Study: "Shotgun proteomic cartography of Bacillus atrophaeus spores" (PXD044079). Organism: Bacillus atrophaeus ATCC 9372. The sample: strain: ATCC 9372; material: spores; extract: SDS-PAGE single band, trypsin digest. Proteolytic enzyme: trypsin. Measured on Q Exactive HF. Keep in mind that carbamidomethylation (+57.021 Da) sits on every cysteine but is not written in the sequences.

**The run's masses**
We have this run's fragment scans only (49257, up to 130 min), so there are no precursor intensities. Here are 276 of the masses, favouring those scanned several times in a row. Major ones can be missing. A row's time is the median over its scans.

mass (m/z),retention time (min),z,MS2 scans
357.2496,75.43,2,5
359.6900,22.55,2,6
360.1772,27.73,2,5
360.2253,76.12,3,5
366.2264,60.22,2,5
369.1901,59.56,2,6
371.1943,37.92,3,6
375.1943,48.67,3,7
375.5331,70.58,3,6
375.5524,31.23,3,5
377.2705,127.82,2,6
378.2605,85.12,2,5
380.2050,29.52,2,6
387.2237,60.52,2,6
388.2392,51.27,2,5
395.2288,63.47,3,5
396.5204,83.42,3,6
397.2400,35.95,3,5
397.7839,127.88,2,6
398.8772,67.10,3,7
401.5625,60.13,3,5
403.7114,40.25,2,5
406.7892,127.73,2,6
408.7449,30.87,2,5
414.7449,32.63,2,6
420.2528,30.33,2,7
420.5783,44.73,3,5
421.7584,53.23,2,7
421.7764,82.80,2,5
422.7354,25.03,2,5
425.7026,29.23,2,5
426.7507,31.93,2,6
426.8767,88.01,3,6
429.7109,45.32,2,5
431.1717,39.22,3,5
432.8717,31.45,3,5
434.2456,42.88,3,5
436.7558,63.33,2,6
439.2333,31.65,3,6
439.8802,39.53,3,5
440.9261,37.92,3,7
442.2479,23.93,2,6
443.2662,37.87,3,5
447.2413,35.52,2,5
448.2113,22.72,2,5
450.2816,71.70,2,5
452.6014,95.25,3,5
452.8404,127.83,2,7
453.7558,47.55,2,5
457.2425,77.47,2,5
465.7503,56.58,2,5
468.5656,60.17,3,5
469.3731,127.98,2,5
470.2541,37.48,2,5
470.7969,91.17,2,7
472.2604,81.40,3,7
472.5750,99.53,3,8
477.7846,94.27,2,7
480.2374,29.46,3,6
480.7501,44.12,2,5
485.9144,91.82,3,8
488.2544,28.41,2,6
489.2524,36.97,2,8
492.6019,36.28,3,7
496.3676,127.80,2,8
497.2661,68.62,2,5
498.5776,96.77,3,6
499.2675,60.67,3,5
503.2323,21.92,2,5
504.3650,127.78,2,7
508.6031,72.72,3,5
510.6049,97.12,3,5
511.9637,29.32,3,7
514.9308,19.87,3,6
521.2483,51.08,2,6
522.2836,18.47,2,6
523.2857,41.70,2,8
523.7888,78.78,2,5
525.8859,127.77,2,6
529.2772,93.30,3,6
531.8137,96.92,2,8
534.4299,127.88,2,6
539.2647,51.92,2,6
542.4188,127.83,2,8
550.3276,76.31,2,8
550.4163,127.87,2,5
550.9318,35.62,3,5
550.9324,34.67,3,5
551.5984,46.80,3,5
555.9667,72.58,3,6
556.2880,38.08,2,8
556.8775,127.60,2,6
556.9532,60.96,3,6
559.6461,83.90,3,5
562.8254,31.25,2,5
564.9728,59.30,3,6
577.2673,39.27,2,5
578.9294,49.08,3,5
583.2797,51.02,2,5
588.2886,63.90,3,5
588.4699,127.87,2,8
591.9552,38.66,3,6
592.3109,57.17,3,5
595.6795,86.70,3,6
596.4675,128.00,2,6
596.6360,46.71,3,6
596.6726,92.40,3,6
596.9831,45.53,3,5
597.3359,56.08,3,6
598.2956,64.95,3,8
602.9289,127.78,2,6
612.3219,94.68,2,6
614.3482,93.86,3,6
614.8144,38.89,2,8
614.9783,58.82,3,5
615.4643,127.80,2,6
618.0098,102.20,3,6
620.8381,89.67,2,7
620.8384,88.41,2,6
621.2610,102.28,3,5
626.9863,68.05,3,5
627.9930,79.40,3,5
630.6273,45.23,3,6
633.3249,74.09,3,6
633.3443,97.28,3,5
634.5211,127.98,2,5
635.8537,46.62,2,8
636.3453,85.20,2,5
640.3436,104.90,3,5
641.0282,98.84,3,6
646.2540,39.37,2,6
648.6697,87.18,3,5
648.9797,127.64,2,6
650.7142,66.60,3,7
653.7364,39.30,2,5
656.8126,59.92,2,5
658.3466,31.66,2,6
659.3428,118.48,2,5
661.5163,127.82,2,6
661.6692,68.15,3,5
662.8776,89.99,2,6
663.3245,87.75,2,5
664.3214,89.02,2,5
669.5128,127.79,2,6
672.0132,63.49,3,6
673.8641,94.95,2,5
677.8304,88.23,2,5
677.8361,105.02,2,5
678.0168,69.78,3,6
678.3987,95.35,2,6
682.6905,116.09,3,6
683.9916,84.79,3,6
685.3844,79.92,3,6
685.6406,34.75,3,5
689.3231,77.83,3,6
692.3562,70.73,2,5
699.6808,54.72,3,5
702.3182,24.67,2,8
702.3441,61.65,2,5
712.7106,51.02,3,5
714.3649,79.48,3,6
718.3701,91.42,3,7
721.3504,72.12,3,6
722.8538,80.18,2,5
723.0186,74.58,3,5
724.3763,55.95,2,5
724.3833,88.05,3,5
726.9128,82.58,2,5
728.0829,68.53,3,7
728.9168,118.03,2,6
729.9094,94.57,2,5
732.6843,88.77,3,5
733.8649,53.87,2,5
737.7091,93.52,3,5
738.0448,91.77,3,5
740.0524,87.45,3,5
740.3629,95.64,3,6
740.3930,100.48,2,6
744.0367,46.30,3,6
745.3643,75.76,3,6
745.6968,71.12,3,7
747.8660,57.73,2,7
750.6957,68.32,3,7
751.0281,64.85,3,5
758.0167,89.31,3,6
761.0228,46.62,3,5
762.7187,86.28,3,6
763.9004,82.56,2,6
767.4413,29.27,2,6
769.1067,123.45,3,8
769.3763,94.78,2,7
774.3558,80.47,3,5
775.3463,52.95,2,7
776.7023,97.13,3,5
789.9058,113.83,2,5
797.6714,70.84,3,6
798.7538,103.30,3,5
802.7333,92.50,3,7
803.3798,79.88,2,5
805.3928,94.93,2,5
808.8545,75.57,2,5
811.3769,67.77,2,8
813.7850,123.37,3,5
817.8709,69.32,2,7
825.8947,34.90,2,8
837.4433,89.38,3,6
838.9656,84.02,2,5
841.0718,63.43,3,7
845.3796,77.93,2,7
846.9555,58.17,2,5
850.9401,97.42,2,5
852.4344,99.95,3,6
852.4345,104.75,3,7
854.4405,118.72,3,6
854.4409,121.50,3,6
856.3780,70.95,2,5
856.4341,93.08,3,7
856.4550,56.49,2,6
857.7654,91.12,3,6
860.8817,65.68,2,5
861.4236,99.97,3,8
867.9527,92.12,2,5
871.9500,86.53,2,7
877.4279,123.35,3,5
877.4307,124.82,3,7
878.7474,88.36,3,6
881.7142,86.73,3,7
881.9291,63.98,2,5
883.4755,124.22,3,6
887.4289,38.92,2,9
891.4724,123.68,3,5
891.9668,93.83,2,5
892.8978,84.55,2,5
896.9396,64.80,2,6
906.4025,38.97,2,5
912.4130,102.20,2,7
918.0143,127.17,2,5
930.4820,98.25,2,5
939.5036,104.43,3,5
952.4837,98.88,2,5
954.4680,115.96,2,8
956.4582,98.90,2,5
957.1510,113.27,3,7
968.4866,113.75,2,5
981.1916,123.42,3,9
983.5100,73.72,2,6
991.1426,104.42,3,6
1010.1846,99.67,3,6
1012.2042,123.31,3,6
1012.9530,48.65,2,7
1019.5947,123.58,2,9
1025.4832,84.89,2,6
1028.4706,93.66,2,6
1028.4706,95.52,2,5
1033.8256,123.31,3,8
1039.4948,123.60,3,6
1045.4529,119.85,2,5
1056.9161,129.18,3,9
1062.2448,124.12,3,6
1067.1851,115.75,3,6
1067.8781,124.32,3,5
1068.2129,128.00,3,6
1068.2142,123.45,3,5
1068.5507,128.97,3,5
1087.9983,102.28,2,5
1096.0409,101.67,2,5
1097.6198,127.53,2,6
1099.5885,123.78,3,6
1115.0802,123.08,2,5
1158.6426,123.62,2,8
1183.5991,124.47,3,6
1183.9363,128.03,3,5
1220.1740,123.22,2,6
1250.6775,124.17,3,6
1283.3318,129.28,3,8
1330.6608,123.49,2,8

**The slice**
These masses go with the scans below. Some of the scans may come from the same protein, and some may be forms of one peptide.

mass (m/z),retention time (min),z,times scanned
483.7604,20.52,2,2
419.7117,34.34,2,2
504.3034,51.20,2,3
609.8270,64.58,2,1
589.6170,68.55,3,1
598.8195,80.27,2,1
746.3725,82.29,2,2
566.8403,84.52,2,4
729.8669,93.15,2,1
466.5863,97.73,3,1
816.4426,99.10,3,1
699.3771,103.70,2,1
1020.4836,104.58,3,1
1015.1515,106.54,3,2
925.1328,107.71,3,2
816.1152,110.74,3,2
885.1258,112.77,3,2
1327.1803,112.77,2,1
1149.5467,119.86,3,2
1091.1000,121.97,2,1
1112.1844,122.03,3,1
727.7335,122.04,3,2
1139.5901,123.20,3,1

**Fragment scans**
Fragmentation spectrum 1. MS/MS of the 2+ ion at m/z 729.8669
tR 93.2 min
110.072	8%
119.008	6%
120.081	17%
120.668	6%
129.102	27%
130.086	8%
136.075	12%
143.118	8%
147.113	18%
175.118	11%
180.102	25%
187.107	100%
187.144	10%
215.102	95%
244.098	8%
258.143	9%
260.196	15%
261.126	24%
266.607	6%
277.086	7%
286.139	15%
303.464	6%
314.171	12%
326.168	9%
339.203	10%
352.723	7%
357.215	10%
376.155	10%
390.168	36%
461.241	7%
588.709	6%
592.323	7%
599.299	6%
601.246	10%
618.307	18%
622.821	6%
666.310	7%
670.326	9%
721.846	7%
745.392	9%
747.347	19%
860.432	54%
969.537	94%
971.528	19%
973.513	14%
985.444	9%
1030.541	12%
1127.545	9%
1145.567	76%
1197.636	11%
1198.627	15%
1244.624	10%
Best candidate: DVVN(deam)GILENEDIK (near certain)
From: Malonate-semialdehyde dehydrogenase (iolA, A0ABN3Z6U2)
Fragment annotation: y1-18 at 129.102, y1-17 at 130.086, y1 at 147.113, a2 at 187.107, b2 at 215.102, y2 at 260.196, N(deam)GI internal at 286.139, b3 at 314.171, y3-18 at 357.215, b6 at 599.299, y5 at 618.307, y11^2 at 622.821, y6 at 747.347, y7 at 860.432, y8 at 973.513, y9 at 1030.541, y10-18 at 1127.545, y10 at 1145.567, y11 at 1244.624

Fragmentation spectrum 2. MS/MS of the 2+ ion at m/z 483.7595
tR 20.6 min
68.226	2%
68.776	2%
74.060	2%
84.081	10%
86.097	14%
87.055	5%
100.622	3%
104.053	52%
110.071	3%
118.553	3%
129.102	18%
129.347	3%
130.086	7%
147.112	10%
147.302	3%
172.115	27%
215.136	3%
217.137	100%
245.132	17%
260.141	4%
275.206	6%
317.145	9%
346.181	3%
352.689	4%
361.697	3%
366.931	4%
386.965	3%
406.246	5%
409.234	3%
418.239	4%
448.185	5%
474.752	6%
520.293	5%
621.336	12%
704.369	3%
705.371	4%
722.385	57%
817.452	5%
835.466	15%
Best candidate: MLTTNMKK (near certain)
From: Malonate-semialdehyde dehydrogenase (iolA, A0ABN3Z6U2)
Fragment annotation: imm T at 74.060, imm K-17 at 84.081, imm L/I at 86.097, imm N at 87.055, imm M at 104.053, y1-18 at 129.102, y1-17 at 130.086, y1 at 147.112, LT internal at 215.136, a2 at 217.137, b2 at 245.132, MK internal at 260.141, y2 at 275.206, TTN internal at 317.145, b3 at 346.181, y6-18^2 at 352.689, y6^2 at 361.697, y3 at 406.246, y7-18^2 at 409.234, y7^2 at 418.239, TTNM internal at 448.185, p-18^2 at 474.752, y4 at 520.293, y5 at 621.336, y6-18 at 704.369, y6 at 722.385, y7-18 at 817.452, y7 at 835.466

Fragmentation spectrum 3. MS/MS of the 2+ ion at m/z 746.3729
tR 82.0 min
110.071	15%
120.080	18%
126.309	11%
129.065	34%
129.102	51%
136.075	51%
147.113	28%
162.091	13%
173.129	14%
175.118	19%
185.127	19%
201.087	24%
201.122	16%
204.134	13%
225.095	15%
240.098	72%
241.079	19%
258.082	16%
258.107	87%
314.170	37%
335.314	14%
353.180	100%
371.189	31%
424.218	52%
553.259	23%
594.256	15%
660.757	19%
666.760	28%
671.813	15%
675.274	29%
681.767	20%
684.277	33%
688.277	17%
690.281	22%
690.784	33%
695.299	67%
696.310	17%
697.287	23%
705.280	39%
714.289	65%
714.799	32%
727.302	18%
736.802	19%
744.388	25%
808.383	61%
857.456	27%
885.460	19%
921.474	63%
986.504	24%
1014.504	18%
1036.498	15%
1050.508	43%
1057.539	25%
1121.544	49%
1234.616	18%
Best candidate: EQLAEIITM(ox)ENGK (near certain)
From: Malonate-semialdehyde dehydrogenase (iolA, A0ABN3Z6U2)
Fragment annotation: y1-18 at 129.102, y1 at 147.113, LA internal at 185.127, AE internal at 201.087, y2 at 204.134, b2-18 at 240.098, b2-17 at 241.079, b2 at 258.107, LAE internal at 314.170, b3-18 at 353.180, b3 at 371.189, b4-18 at 424.218, b5-18 at 553.259, y5 at 594.256, y6 at 695.299, y7-64 at 744.388, y7 at 808.383, y8 at 921.474, y9-64 at 986.504, y9 at 1050.508, y10-64 at 1057.539, y10 at 1121.544, y11 at 1234.616

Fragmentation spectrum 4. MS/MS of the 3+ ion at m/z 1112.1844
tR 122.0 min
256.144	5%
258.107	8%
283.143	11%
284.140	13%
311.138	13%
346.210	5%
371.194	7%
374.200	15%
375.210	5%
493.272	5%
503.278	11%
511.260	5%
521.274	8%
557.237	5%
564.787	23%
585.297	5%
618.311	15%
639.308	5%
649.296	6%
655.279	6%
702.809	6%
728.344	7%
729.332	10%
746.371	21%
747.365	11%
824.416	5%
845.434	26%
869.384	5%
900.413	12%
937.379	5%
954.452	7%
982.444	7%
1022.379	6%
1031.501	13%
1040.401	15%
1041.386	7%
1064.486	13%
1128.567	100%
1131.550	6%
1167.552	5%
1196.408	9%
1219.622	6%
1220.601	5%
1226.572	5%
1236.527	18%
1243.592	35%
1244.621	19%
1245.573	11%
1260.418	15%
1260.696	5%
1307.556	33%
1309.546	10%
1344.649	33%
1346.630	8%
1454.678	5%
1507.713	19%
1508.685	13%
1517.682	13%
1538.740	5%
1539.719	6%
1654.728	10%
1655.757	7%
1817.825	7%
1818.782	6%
Best candidate: AEGIFMDEM(ox)PVAPIYFYTDPWVQDENLK (very likely); AEGIFM(ox)DEMPVAPIYFYTDPWVQDENLK (long shot)
Localization is not certain.
From: Oligopeptide ABC transporter (Binding lipoprotein) (BATR1942_03350, A0ABM5LUU7)
Fragment annotation for the leading candidate: PW-28 internal at 256.144, b3 at 258.107, YF-28 internal at 283.143, PW internal at 284.140, YF internal at 311.138, b4 at 371.194, y4 at 503.278, PIYF internal at 521.274, y9^2 at 564.787, y5 at 618.311, b6 at 649.296, y6-18 at 728.344, y6-17 at 729.332, y6 at 746.371, y7 at 845.434, y14-18^2 at 900.413, b9-18 at 1022.379, y8 at 1031.501, b9 at 1040.401, y9 at 1128.567, y10-17 at 1226.572, b11 at 1236.527, y10 at 1243.592, b12 at 1307.556, y11 at 1344.649, y12 at 1507.713, b14 at 1517.682, y14 at 1817.825

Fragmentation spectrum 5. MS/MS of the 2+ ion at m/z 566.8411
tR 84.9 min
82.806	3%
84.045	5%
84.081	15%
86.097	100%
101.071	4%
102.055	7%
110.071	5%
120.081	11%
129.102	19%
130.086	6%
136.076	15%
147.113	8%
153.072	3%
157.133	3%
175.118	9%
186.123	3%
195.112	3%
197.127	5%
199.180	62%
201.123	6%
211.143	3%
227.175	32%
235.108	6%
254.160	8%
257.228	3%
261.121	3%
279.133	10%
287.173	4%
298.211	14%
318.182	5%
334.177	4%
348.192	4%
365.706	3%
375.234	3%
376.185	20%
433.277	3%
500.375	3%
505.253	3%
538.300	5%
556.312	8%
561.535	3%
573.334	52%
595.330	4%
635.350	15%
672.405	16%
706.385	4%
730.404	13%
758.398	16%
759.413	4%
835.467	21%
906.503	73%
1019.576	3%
Best candidate: IIAYVPLSTR (near certain)
From: Malonate-semialdehyde dehydrogenase (iolA, A0ABN3Z6U2)
Fragment annotation: imm L/I at 86.097, imm Y at 136.076, y1 at 175.118, VP internal at 197.127, a2 at 199.180, LS internal at 201.123, PL internal at 211.143, b2 at 227.175, AY internal at 235.108, y5^2 at 287.173, b3 at 298.211, AYV internal at 334.177, IAY internal at 348.192, y5-17 at 556.312, y5 at 573.334, y6 at 672.405, y7 at 835.467, y8 at 906.503, y9 at 1019.576

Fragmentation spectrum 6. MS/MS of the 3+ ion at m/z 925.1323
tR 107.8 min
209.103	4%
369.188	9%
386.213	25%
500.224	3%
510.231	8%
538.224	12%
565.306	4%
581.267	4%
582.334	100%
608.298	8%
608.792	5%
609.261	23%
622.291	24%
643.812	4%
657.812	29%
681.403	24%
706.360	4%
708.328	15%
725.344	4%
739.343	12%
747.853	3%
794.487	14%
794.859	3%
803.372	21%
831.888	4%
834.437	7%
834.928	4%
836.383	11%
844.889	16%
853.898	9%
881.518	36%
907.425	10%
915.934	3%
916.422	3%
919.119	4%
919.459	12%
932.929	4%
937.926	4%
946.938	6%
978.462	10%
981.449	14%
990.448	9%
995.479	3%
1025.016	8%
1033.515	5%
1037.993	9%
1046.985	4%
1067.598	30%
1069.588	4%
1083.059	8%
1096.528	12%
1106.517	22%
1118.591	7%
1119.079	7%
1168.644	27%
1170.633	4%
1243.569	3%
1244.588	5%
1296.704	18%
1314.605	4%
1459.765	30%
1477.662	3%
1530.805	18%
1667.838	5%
Best candidate: ADVDHAVQAAQHAYQTWSLVPVPNR (near certain)
From: Malonate-semialdehyde dehydrogenase (iolA, A0ABN3Z6U2)
Fragment annotation: HA internal at 209.103, y3-17 at 369.188, y3 at 386.213, QHAY internal at 500.224, a5 at 510.231, b5 at 538.224, y5-17 at 565.306, a6 at 581.267, y5 at 582.334, b6 at 609.261, b12^2 at 622.291, b13^2 at 657.812, y6 at 681.403, b7 at 708.328, b14^2 at 739.343, y7 at 794.487, b15-17^2 at 794.859, b15^2 at 803.372, y14^2 at 834.437, b8 at 836.383, b16-18^2 at 844.889, b16^2 at 853.898, y8 at 881.518, b9 at 907.425, p-18^3 at 919.119, p-17^3 at 919.459, b17-18^2 at 937.926, b17^2 at 946.938, b10 at 978.462, b18-18^2 at 981.449, b18^2 at 990.448, y18-17^2 at 1025.016, b19-18^2 at 1037.993, b19^2 at 1046.985, y9 at 1067.598, y19^2 at 1083.059, b20^2 at 1096.528, b11 at 1106.517, y20^2 at 1118.591, y10 at 1168.644, b12 at 1243.569, y11 at 1296.704, b13 at 1314.605, y12 at 1459.765, y13 at 1530.805

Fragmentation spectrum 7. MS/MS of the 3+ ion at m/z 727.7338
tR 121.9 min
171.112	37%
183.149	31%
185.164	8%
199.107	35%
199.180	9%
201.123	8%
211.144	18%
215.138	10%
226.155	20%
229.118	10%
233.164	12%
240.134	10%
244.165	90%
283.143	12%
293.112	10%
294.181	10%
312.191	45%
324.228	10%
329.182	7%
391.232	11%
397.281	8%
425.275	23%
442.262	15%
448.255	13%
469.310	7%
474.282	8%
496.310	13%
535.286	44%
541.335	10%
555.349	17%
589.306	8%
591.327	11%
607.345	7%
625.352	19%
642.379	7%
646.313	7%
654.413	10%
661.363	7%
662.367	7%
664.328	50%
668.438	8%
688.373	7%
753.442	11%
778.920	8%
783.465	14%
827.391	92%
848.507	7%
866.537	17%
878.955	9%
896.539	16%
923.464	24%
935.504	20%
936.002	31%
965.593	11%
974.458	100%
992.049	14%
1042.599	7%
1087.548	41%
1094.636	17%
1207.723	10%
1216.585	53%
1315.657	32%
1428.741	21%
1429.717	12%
Best candidate: TPILAEKLVELFYESGFPK (near certain)
From: Malonate-semialdehyde dehydrogenase (iolA, A0ABN3Z6U2)
Fragment annotation: a2 at 171.112, PI-28 internal at 183.149, b2 at 199.107, VE-28 internal at 201.123, PI internal at 211.144, y2-18 at 226.155, VE internal at 229.118, y2 at 244.165, YE internal at 293.112, b3-18 at 294.181, b3 at 312.191, PIL internal at 324.228, AEK internal at 329.182, y3 at 391.232, a4 at 397.281, b4 at 425.275, LAEK internal at 442.262, y4 at 448.255, b5 at 496.310, y5 at 535.286, b6-18 at 607.345, b6 at 625.352, y6-18 at 646.313, y6 at 664.328, b7 at 753.442, y13^2 at 778.920, y7 at 827.391, b8 at 866.537, y15^2 at 878.955, y16^2 at 935.504, y16^2 isotope at 936.002, b9 at 965.593, y8 at 974.458, y17^2 at 992.049, y9 at 1087.548, b10 at 1094.636, b11 at 1207.723, y10 at 1216.585, y11 at 1315.657, y12 at 1428.741

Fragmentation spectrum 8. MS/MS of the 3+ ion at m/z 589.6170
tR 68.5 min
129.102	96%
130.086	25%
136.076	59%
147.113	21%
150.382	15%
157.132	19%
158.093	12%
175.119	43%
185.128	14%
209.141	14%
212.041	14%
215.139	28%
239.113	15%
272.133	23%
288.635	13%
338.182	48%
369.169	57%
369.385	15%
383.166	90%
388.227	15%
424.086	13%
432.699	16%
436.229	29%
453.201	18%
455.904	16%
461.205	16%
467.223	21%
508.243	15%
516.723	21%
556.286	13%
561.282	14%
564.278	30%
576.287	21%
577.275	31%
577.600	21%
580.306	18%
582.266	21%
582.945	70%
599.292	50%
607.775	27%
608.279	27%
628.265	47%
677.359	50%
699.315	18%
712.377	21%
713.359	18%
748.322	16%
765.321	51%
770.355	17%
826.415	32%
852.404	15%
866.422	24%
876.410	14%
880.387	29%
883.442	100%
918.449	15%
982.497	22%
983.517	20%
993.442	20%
Best candidate: no confident match

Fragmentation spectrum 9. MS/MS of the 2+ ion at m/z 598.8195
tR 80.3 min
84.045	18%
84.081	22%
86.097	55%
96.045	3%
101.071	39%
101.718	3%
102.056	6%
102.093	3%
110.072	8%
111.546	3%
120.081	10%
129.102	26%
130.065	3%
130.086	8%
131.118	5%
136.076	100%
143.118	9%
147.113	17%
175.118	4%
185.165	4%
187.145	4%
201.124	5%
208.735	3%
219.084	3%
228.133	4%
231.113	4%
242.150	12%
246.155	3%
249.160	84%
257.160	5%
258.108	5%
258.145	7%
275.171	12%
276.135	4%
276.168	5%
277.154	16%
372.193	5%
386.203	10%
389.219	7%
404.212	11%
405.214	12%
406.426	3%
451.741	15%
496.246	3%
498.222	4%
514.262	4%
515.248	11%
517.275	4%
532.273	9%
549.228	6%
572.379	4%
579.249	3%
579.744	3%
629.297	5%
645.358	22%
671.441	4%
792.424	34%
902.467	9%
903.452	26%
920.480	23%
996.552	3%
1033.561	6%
Best candidate: YLQFLQEQK (near certain)
From: Malonate-semialdehyde dehydrogenase (iolA, A0ABN3Z6U2)
Fragment annotation: imm E-18 at 84.045, imm K-17 at 84.081, imm L/I at 86.097, imm Q at 101.071, imm E at 102.056, imm F at 120.081, y1-18 at 129.102, y1-17 at 130.086, imm Y at 136.076, y1 at 147.113, LQ internal at 242.150, a2 at 249.160, y2-18 at 257.160, QE internal at 258.108, y2-17 at 258.145, y2 at 275.171, QF internal at 276.135, b2 at 277.154, y3-18 at 386.203, LQF internal at 389.219, y3 at 404.212, b3 at 405.214, y7-18^2 at 451.741, y4-18 at 514.262, y4-17 at 515.248, QFLQ internal at 517.275, y4 at 532.273, y5 at 645.358, y6 at 792.424, y7-18 at 902.467, y7-17 at 903.452, y7 at 920.480, y8 at 1033.561

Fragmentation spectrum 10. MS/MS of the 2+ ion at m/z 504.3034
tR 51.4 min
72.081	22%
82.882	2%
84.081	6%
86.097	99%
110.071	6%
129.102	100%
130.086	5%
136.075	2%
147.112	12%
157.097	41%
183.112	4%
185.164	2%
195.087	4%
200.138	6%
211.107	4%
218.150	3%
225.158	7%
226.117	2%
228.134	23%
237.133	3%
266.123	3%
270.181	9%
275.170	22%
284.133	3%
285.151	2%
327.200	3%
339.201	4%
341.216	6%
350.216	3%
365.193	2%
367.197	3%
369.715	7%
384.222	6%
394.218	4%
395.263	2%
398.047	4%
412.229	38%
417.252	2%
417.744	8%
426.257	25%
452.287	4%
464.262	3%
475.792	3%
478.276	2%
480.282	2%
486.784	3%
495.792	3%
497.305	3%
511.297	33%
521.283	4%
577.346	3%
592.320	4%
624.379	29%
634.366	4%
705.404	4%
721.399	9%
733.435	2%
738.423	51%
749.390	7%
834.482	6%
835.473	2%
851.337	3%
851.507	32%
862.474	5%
Best candidate: GVLNLVHGAK (near certain)
From: Malonate-semialdehyde dehydrogenase (iolA, A0ABN3Z6U2)
Fragment annotation: imm V at 72.081, imm K-17 at 84.081, imm L/I at 86.097, imm H at 110.071, a2 at 129.102, y1-17 at 130.086, y1 at 147.112, b2 at 157.097, HG internal at 195.087, y2-18 at 200.138, y2 at 218.150, LN internal at 228.134, VH internal at 237.133, HGA internal at 266.123, b3 at 270.181, y3 at 275.170, VLN internal at 327.200, LNL internal at 341.216, LVH internal at 350.216, VHGA internal at 365.193, b4-17 at 367.197, y7^2 at 369.715, b4 at 384.222, y4-18 at 394.218, y4 at 412.229, y8-17^2 at 417.744, y8^2 at 426.257, NLVH internal at 464.262, y9^2 at 475.792, b5-17 at 480.282, p-17^2 at 495.792, b5 at 497.305, y5 at 511.297, y6 at 624.379, y7-17 at 721.399, b7 at 733.435, y7 at 738.423, y8-17 at 834.482, y8 at 851.507

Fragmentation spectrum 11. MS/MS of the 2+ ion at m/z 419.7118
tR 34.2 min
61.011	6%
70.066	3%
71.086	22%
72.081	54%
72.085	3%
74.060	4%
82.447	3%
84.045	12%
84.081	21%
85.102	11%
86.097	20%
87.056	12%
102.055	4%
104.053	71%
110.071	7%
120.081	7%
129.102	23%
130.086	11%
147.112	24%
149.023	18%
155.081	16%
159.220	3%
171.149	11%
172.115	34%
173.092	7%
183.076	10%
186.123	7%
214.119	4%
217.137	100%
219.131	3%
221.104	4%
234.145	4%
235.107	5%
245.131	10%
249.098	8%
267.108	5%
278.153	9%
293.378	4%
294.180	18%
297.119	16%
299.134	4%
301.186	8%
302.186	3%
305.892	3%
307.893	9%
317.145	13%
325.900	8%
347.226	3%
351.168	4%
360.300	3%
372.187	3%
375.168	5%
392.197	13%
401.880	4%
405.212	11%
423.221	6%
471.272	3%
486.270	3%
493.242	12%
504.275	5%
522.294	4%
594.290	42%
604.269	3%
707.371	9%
Compared with scan 2, this peptide measures about 128.10 Da lighter. Recurring here: that scan's b2 and y1. Shifted by that mass: that scan's y3 to 278.153 (y2 here), y4 to 392.197 (y3 here), y5 to 493.242 (y4 here), y6 to 594.290 (y5 here), y7 to 707.371 (y6 here).
Best candidate: MLTTNMK (near certain)
From: Malonate-semialdehyde dehydrogenase (iolA, A0ABN3Z6U2)
Fragment annotation: imm T at 74.060, imm K-17 at 84.081, imm L/I at 86.097, imm N at 87.056, imm M at 104.053, y1-18 at 129.102, y1-17 at 130.086, y1 at 147.112, a2 at 217.137, b2 at 245.131, y2 at 278.153, TTN-18 internal at 299.134, TTN internal at 317.145, y3-17 at 375.168, y3 at 392.197, y4 at 493.242, y5 at 594.290, y6 at 707.371

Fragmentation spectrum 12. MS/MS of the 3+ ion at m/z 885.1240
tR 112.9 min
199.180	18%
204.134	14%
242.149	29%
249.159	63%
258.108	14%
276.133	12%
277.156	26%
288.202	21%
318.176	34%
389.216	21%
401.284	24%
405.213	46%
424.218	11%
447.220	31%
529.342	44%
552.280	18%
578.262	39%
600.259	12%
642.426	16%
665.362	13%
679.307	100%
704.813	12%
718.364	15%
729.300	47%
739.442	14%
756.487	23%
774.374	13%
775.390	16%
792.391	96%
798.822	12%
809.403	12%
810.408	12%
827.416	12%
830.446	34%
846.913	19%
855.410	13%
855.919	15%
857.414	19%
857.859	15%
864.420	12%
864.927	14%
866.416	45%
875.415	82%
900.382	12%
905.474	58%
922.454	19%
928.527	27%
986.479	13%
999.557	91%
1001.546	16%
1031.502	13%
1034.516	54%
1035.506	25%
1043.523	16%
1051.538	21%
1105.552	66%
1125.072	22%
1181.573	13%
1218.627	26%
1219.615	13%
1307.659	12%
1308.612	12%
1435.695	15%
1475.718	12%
Best candidate: YLQFLQEQKEQLAEIITMENGK (near certain)
From: Malonate-semialdehyde dehydrogenase (iolA, A0ABN3Z6U2)
Fragment annotation: y2 at 204.134, LQ internal at 242.149, a2 at 249.159, QE internal at 258.108, QF internal at 276.133, b2 at 277.156, y3 at 318.176, LQF internal at 389.216, b3 at 405.213, y4 at 447.220, b4 at 552.280, y5 at 578.262, b5 at 665.362, y6 at 679.307, b11^2 at 718.364, y7-18 at 774.374, y7 at 792.391, y8 at 905.474, b7 at 922.454, y17-17^2 at 986.479, y9 at 1034.516, y18^2 at 1051.538, y10 at 1105.552, y19^2 at 1125.072, y11 at 1218.627, b10 at 1307.659

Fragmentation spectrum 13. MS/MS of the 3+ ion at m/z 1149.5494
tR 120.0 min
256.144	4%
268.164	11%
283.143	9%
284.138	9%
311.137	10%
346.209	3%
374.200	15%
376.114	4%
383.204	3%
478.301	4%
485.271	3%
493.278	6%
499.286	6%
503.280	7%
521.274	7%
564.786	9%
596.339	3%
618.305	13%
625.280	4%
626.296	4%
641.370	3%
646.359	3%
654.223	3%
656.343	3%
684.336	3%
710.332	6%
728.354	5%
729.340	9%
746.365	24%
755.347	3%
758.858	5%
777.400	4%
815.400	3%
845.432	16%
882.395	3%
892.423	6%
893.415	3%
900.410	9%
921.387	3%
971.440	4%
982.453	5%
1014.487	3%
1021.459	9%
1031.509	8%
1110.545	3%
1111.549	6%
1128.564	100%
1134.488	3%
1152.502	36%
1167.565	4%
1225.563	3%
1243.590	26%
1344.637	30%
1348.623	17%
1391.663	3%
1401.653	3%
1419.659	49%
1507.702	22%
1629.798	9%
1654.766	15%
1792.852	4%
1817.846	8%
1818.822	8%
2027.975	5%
Against scan 4, the neutral mass is about 112.09 Da heavier. Shared peaks include scan 4's y7, y8, y9, y9^2, y10, y11, y12 and y14. Moved by the same mass: that scan's b9 to 1152.502 (b10 here), b11 to 1348.623 (b12 here), b12 to 1419.659 (b13 here), b14 to 1629.798 (b15 here).
Best candidate: KAEGIFMDEMPVAPIYFYTDPWVQDENLK (near certain)
From: Oligopeptide ABC transporter (Binding lipoprotein) (BATR1942_03350, A0ABM5LUU7)
Fragment annotation: PW-28 internal at 256.144, PVA internal at 268.164, YF-28 internal at 283.143, PW internal at 284.138, YF internal at 311.137, MDE internal at 376.114, PWV internal at 383.204, PVAPI internal at 478.301, y4-18 at 485.271, b5 at 499.286, y4 at 503.280, PIYF internal at 521.274, y9^2 at 564.786, y5 at 618.305, b11^2 at 625.280, b6 at 646.359, PIYFY internal at 684.336, b13^2 at 710.332, y6-18 at 728.354, y6-17 at 729.340, y6 at 746.365, b14^2 at 758.858, b7 at 777.400, b15^2 at 815.400, y7 at 845.432, b8 at 892.423, y14-18^2 at 900.410, y16^2 at 1014.487, b9 at 1021.459, y8 at 1031.509, y9-18 at 1110.545, y9 at 1128.564, b10-18 at 1134.488, b10 at 1152.502, y10 at 1243.590, y11 at 1344.637, b12 at 1348.623, a13 at 1391.663, b13-18 at 1401.653, b13 at 1419.659, y12 at 1507.702, b15 at 1629.798, y13 at 1654.766, b16 at 1792.852, y14 at 1817.846, y16 at 2027.975

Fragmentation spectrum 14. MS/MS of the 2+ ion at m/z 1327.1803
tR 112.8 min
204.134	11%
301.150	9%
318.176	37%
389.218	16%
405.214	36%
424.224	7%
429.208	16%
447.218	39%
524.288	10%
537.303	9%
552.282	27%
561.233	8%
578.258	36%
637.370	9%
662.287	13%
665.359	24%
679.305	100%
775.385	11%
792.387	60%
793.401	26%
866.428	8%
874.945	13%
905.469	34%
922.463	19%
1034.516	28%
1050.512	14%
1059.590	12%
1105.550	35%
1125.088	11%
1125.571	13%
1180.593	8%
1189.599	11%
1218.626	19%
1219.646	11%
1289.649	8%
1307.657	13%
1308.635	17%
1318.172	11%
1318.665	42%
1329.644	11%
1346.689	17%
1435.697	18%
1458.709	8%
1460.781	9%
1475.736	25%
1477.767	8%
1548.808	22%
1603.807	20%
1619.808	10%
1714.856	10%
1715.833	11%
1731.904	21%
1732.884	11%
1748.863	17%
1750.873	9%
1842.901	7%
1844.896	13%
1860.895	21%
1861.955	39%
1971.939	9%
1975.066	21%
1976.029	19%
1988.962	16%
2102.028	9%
Same neutral mass as scan 12, at another charge and at about the same time. The peaks in common include that scan's y5, y6, y7, y8, y9, y10, y11 and y19^2.
Best candidate: YLQFLQEQKEQLAEIITMENGK (near certain)
From: Malonate-semialdehyde dehydrogenase (iolA, A0ABN3Z6U2)
Fragment annotation: y2 at 204.134, y3-17 at 301.150, y3 at 318.176, LQF internal at 389.218, b3 at 405.214, y4-18 at 429.208, y4 at 447.218, a4 at 524.288, b4 at 552.282, y5-17 at 561.233, y5 at 578.258, a5 at 637.370, y6-17 at 662.287, b5 at 665.359, y6 at 679.305, y7 at 792.387, y14-18^2 at 793.401, b14-17^2 at 866.428, b14^2 at 874.945, y8 at 905.469, b7 at 922.463, y9 at 1034.516, b8 at 1050.512, y10 at 1105.550, y19^2 at 1125.088, y20-17^2 at 1180.593, y11 at 1218.626, b10-18 at 1289.649, b10 at 1307.657, p-18^2 at 1318.172, p-17^2 at 1318.665, y12 at 1346.689, b11 at 1435.697, y13-17 at 1458.709, y13 at 1475.736, b12 at 1548.808, y14 at 1603.807, y15-17 at 1714.856, y15 at 1731.904, b14 at 1748.863, y16-18 at 1842.901, b15 at 1861.955, y17-17 at 1971.939, b16 at 1975.066, y17 at 1988.962

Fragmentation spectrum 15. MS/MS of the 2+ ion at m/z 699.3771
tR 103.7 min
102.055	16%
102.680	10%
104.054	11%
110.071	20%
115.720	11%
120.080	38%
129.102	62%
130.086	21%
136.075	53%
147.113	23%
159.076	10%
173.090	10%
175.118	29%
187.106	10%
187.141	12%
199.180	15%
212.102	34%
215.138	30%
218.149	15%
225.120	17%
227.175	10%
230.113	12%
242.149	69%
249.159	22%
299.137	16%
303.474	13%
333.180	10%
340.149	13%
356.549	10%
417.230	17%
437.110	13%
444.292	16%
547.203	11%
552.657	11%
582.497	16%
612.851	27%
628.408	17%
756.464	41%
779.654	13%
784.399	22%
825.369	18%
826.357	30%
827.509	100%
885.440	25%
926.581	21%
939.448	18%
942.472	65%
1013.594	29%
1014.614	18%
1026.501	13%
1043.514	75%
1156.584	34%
Best candidate: GAILTGTGEIYFR (near certain)
From: Oligopeptide ABC transporter (Binding lipoprotein) (BATR1942_03350, A0ABM5LUU7)
Fragment annotation: imm E at 102.055, imm F at 120.080, imm Y at 136.075, y1 at 175.118, b3 at 242.149, y6 at 784.399, y7 at 885.440, y8 at 942.472, y9-17 at 1026.501, y9 at 1043.514, y10 at 1156.584
Further peaks fit a co-eluting peptide: SSPNSVAGALAGVLR [z=2] - y4 at 444.292, y6 at 628.408, y8 at 756.464, y9 at 827.509, y10 at 926.581

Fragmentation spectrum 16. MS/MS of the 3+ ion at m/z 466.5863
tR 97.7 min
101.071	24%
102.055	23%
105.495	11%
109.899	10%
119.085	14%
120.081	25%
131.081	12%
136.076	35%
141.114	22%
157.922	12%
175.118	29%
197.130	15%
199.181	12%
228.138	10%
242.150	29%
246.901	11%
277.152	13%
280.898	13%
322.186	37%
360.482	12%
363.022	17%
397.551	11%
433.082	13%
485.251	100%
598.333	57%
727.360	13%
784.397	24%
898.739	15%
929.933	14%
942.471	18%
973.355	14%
The same neutral mass as scan 15, at another charge, but 6 min earlier. Shared peaks include that scan's b3, y1, y6 and y8.
Best candidate: GAILTGTGEIYFR (near certain)
From: Oligopeptide ABC transporter (Binding lipoprotein) (BATR1942_03350, A0ABM5LUU7)
Fragment annotation: a2 at 101.071, imm E at 102.055, imm F at 120.081, imm Y at 136.076, y1 at 175.118, b3 at 242.150, IY internal at 277.152, y2 at 322.186, y3 at 485.251, y4 at 598.333, y6 at 784.397, y8 at 942.471

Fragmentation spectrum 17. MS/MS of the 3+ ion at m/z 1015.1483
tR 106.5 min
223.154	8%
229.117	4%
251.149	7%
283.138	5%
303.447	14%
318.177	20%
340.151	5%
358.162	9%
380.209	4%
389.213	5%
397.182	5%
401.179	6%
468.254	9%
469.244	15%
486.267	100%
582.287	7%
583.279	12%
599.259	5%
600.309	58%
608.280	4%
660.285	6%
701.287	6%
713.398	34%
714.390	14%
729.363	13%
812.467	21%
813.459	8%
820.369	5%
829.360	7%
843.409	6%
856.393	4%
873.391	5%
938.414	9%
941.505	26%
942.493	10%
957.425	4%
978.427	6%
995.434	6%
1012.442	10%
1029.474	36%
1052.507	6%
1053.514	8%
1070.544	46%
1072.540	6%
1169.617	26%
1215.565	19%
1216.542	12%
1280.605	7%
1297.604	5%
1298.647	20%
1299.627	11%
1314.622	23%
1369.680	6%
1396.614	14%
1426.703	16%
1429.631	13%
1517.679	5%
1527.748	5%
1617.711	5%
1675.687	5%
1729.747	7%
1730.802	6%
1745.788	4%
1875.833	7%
Best candidate: KMQNNINGEWVDSTGAEVEEVINPANGK (near certain)
From: Malonate-semialdehyde dehydrogenase (iolA, A0ABN3Z6U2)
Fragment annotation: EV internal at 229.117, NPA internal at 283.138, y3 at 318.177, EVE-18 internal at 340.151, EVE internal at 358.162, y4 at 389.213, NPAN internal at 397.182, WVD internal at 401.179, y5-17 at 469.244, y5 at 486.267, y6-17 at 583.279, b5-17 at 599.259, y6 at 600.309, b10^2 at 608.280, y7 at 713.398, b6 at 729.363, y8 at 812.467, b15-17^2 at 829.360, b7 at 843.409, y17-18^2 at 856.393, b16^2 at 873.391, y9 at 941.505, b9-17 at 1012.442, b9 at 1029.474, y10-17 at 1053.514, y10 at 1070.544, y11 at 1169.617, b10 at 1215.565, b11-17 at 1297.604, y12 at 1298.647, b11 at 1314.622, y13 at 1369.680, y14 at 1426.703, b12 at 1429.631, y15 at 1527.748, b14 at 1617.711, b16 at 1745.788

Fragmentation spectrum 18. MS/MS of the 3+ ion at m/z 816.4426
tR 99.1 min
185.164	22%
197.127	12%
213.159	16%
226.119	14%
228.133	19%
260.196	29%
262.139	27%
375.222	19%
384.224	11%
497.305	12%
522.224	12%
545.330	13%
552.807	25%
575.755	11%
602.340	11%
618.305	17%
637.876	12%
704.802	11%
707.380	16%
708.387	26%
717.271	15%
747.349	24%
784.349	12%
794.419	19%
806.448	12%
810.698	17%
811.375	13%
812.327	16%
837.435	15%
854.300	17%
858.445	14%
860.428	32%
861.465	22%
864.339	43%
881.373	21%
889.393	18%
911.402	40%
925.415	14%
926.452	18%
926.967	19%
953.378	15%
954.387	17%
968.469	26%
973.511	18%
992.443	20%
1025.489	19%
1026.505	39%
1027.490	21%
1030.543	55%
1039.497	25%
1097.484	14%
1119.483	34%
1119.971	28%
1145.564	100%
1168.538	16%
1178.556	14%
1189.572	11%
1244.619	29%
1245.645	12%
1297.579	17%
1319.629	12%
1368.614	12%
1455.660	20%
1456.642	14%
Against scan 1, the neutral mass is about 988.59 Da heavier. Recurring here: that scan's y2, y5, y6, y7, y8, y9, y10 and y11.
Best candidate: GVLNLVHGAKDVVN(deam)GILENEDIK (near certain)
From: Malonate-semialdehyde dehydrogenase (iolA, A0ABN3Z6U2)
Fragment annotation: y2 at 260.196, y3 at 375.222, b4 at 384.224, b5 at 497.305, b11^2 at 552.807, b12^2 at 602.340, y5 at 618.305, y6 at 747.349, y7 at 860.428, y17^2 at 926.452, y8 at 973.511, y9 at 1030.543, y10 at 1145.564, y11 at 1244.619

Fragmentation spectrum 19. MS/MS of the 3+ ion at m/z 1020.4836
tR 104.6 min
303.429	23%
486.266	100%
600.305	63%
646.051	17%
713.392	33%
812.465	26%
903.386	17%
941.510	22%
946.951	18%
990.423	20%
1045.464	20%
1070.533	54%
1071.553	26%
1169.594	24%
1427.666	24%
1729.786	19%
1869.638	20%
Relative to scan 17, this peptide measures about 16.01 Da heavier. Recurring here: scan 17's y5, y6, y7, y8, y9, y10 and y11. Shifted by that mass: that scan's b9 to 1045.464.
Best candidate: KM(ox)QNNINGEWVDSTGAEVEEVINPANGK (very likely)
From: Malonate-semialdehyde dehydrogenase (iolA, A0ABN3Z6U2)
Fragment annotation: y5 at 486.266, y6 at 600.305, y7 at 713.392, y8 at 812.465, y9 at 941.510, b9 at 1045.464, y10 at 1070.533, y11 at 1169.594, y17 at 1729.786

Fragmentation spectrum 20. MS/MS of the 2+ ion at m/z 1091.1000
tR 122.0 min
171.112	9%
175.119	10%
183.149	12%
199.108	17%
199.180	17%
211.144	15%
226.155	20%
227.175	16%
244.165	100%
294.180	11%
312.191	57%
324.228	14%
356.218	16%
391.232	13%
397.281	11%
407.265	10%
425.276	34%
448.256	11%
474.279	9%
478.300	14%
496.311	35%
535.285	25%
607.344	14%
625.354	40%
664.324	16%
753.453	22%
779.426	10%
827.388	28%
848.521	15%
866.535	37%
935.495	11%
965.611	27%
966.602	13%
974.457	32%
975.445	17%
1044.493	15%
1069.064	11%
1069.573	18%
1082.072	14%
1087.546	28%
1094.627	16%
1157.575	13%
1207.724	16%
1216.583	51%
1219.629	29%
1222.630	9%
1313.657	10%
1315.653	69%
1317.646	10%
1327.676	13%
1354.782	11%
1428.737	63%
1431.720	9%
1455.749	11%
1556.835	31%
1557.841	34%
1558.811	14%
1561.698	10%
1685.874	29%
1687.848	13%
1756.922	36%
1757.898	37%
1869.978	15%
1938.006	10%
The same neutral mass as scan 7, at another charge and at about the same time. Recurring here: scan 7's y6, y7, y8, y9, y10, y11, y12 and y16^2.
Best candidate: TPILAEKLVELFYESGFPK (near certain)
From: Malonate-semialdehyde dehydrogenase (iolA, A0ABN3Z6U2)
Fragment annotation: a2 at 171.112, PI-28 internal at 183.149, b2 at 199.108, IL-28 internal at 199.180, PI internal at 211.144, y2-18 at 226.155, IL internal at 227.175, y2 at 244.165, b3-18 at 294.180, b3 at 312.191, PIL internal at 324.228, y3 at 391.232, a4 at 397.281, b4-18 at 407.265, b4 at 425.276, y4 at 448.256, b5-18 at 478.300, b5 at 496.311, y5 at 535.285, b6-18 at 607.344, b6 at 625.354, y6 at 664.324, b7 at 753.453, y7 at 827.388, b8-18 at 848.521, b8 at 866.535, y16^2 at 935.495, b9 at 965.611, y8 at 974.457, p-18^2 at 1082.072, y9 at 1087.546, b10 at 1094.627, b11 at 1207.724, y10 at 1216.583, y11 at 1315.653, b12 at 1354.782, y12 at 1428.737, y13 at 1556.835, y13 isotope at 1557.841, y14 at 1685.874, y15 at 1756.922, y16 at 1869.978, b17 at 1938.006

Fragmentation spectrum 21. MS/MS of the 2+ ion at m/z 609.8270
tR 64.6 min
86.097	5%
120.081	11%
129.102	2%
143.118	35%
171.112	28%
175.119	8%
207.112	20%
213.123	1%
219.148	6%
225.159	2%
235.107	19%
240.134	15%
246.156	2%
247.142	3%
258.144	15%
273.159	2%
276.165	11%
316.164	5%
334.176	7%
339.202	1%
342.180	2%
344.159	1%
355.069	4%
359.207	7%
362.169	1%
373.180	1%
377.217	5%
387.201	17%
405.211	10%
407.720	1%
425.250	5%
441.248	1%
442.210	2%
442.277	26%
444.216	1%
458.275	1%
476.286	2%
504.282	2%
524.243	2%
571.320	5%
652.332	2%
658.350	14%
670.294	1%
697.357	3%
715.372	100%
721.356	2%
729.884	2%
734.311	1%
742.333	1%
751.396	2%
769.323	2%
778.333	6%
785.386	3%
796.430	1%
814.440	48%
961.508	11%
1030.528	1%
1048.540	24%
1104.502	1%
Best candidate: AVSFVGSEPVAR (near certain)
From: Malonate-semialdehyde dehydrogenase (iolA, A0ABN3Z6U2)
Fragment annotation: imm F at 120.081, a2 at 143.118, b2 at 171.112, y1 at 175.119, SF-28 internal at 207.112, FV-28 internal at 219.148, SF internal at 235.107, b3-18 at 240.134, y2 at 246.156, FV internal at 247.142, b3 at 258.144, VSF-18 internal at 316.164, VSF internal at 334.176, a4 at 377.217, b4-18 at 387.201, b4 at 405.211, y8^2 at 407.720, y4-17 at 425.250, y4 at 442.277, a5 at 476.286, b5 at 504.282, y5 at 571.320, y6 at 658.350, y7-18 at 697.357, y7 at 715.372, y8-18 at 796.430, y8 at 814.440, y9 at 961.508, y10-18 at 1030.528, y10 at 1048.540

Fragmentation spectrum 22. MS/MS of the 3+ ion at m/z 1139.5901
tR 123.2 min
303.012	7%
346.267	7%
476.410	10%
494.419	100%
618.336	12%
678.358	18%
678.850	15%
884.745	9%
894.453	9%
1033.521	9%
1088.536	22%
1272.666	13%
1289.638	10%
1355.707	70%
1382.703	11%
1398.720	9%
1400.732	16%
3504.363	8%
Best candidate: GIEVVELATATPTLM(ox)MGESLPGIANGIDGSIWR picked at isotope +2 (long shot); GIEVVELATATPTLMM(ox)GESLPGIANGIDGSIWR picked at isotope +2 (long shot)
Localization is not certain.
From: Malonate-semialdehyde dehydrogenase (iolA, A0ABN3Z6U2), if the peptide is right
Fragment annotation for the leading candidate: y5 at 618.336, y13^2 at 678.358, y10 at 1088.536, y13 at 1355.707

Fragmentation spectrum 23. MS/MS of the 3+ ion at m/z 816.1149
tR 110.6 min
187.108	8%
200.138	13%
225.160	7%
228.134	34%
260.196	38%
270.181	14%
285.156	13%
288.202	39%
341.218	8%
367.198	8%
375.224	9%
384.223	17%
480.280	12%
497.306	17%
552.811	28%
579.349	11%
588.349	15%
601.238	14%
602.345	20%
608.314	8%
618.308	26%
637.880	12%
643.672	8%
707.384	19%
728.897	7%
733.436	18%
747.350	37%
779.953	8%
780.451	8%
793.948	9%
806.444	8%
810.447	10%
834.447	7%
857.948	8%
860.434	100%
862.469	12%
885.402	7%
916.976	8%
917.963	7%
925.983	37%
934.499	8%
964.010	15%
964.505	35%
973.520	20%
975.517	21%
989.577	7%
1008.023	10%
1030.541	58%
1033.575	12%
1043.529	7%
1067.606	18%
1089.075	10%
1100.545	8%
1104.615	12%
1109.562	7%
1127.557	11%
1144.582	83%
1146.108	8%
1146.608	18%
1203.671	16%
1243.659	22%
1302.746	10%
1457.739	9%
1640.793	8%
Compared with scan 18, this peptide measures about 0.98 Da lighter. Recurring here: that scan's b12^2, y2, y3, y5, y6, y7, y8 and y9. Moved by the same mass: that scan's y10 to 1144.582, y11 to 1243.659.
Best candidate: GVLNLVHGAKDVVNGILENEDIK (near certain)
From: Malonate-semialdehyde dehydrogenase (iolA, A0ABN3Z6U2)
Fragment annotation: AK internal at 200.138, LN internal at 228.134, y2 at 260.196, b3 at 270.181, NGI internal at 285.156, LNL internal at 341.218, b4-17 at 367.198, y3 at 375.224, b4 at 384.223, b5-17 at 480.280, b5 at 497.306, b11^2 at 552.811, b6-17 at 579.349, b12^2 at 602.345, y5 at 618.308, b15-17^2 at 728.897, b7 at 733.436, y6 at 747.350, b16^2 at 793.948, p-17^3 at 810.447, y7 at 860.434, y17-18^2 at 916.976, y17^2 at 925.983, y8 at 973.520, y18^2 at 975.517, b10 at 989.577, y9 at 1030.541, y20^2 at 1089.075, b11 at 1104.615, y10-17 at 1127.557, y10 at 1144.582, b12 at 1203.671, y11 at 1243.659, b13 at 1302.746, y13 at 1457.739

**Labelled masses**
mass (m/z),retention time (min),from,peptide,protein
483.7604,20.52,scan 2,MLTTNMKK,iolA
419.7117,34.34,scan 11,MLTTNMK,iolA
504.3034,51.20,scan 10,GVLNLVHGAK,iolA
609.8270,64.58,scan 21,AVSFVGSEPVAR,iolA
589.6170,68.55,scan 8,not assigned,-
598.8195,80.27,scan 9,YLQFLQEQK,iolA
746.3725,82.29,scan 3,EQLAEIITM(ox)ENGK,iolA
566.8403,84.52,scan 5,IIAYVPLSTR,iolA
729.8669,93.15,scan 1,DVVN(deam)GILENEDIK,iolA
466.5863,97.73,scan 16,GAILTGTGEIYFR,Oligopeptide ABC transporter (Binding lipoprotein) (A0ABM5LUU7)
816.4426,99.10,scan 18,GVLNLVHGAKDVVN(deam)GILENEDIK,iolA
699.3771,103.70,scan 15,GAILTGTGEIYFR,Oligopeptide ABC transporter (Binding lipoprotein) (A0ABM5LUU7)
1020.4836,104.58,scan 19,KM(ox)QNNINGEWVDSTGAEVEEVINPANGK,iolA
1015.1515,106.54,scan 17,KMQNNINGEWVDSTGAEVEEVINPANGK,iolA
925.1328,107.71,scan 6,ADVDHAVQAAQHAYQTWSLVPVPNR,iolA
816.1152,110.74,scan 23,GVLNLVHGAKDVVNGILENEDIK,iolA
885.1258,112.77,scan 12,YLQFLQEQKEQLAEIITMENGK,iolA
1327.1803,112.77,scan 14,YLQFLQEQKEQLAEIITMENGK,iolA
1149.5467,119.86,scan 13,KAEGIFMDEMPVAPIYFYTDPWVQDENLK,Oligopeptide ABC transporter (Binding lipoprotein) (A0ABM5LUU7)
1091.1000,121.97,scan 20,TPILAEKLVELFYESGFPK,iolA
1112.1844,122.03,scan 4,AEGIFMDEM(ox)PVAPIYFYTDPWVQDENLK (site uncertain),Oligopeptide ABC transporter (Binding lipoprotein) (A0ABM5LUU7)
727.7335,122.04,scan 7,TPILAEKLVELFYESGFPK,iolA
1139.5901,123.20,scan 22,GIEVVELATATPTLM(ox)MGESLPGIANGIDGSIWR picked at isotope +2 (only a guess),"iolA, if the peptide is right"

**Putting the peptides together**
- Scans 1, 2, 3, 5, 6, 7, 9, 10, 11, 12, 14, 17, 18, 19, 20, 21 and 23: 13 peptides of Malonate-semialdehyde dehydrogenase (iolA, A0ABN3Z6U2). These scans cover residues 1-70, 77-98 and 183-236 of its 484 residues. Scan 22 may belong here too.
- Scans 4, 13, 15 and 16: 3 peptides of Oligopeptide ABC transporter (Binding lipoprotein) (BATR1942_03350, A0ABM5LUU7). These scans cover residues 499-540 of its 545 residues.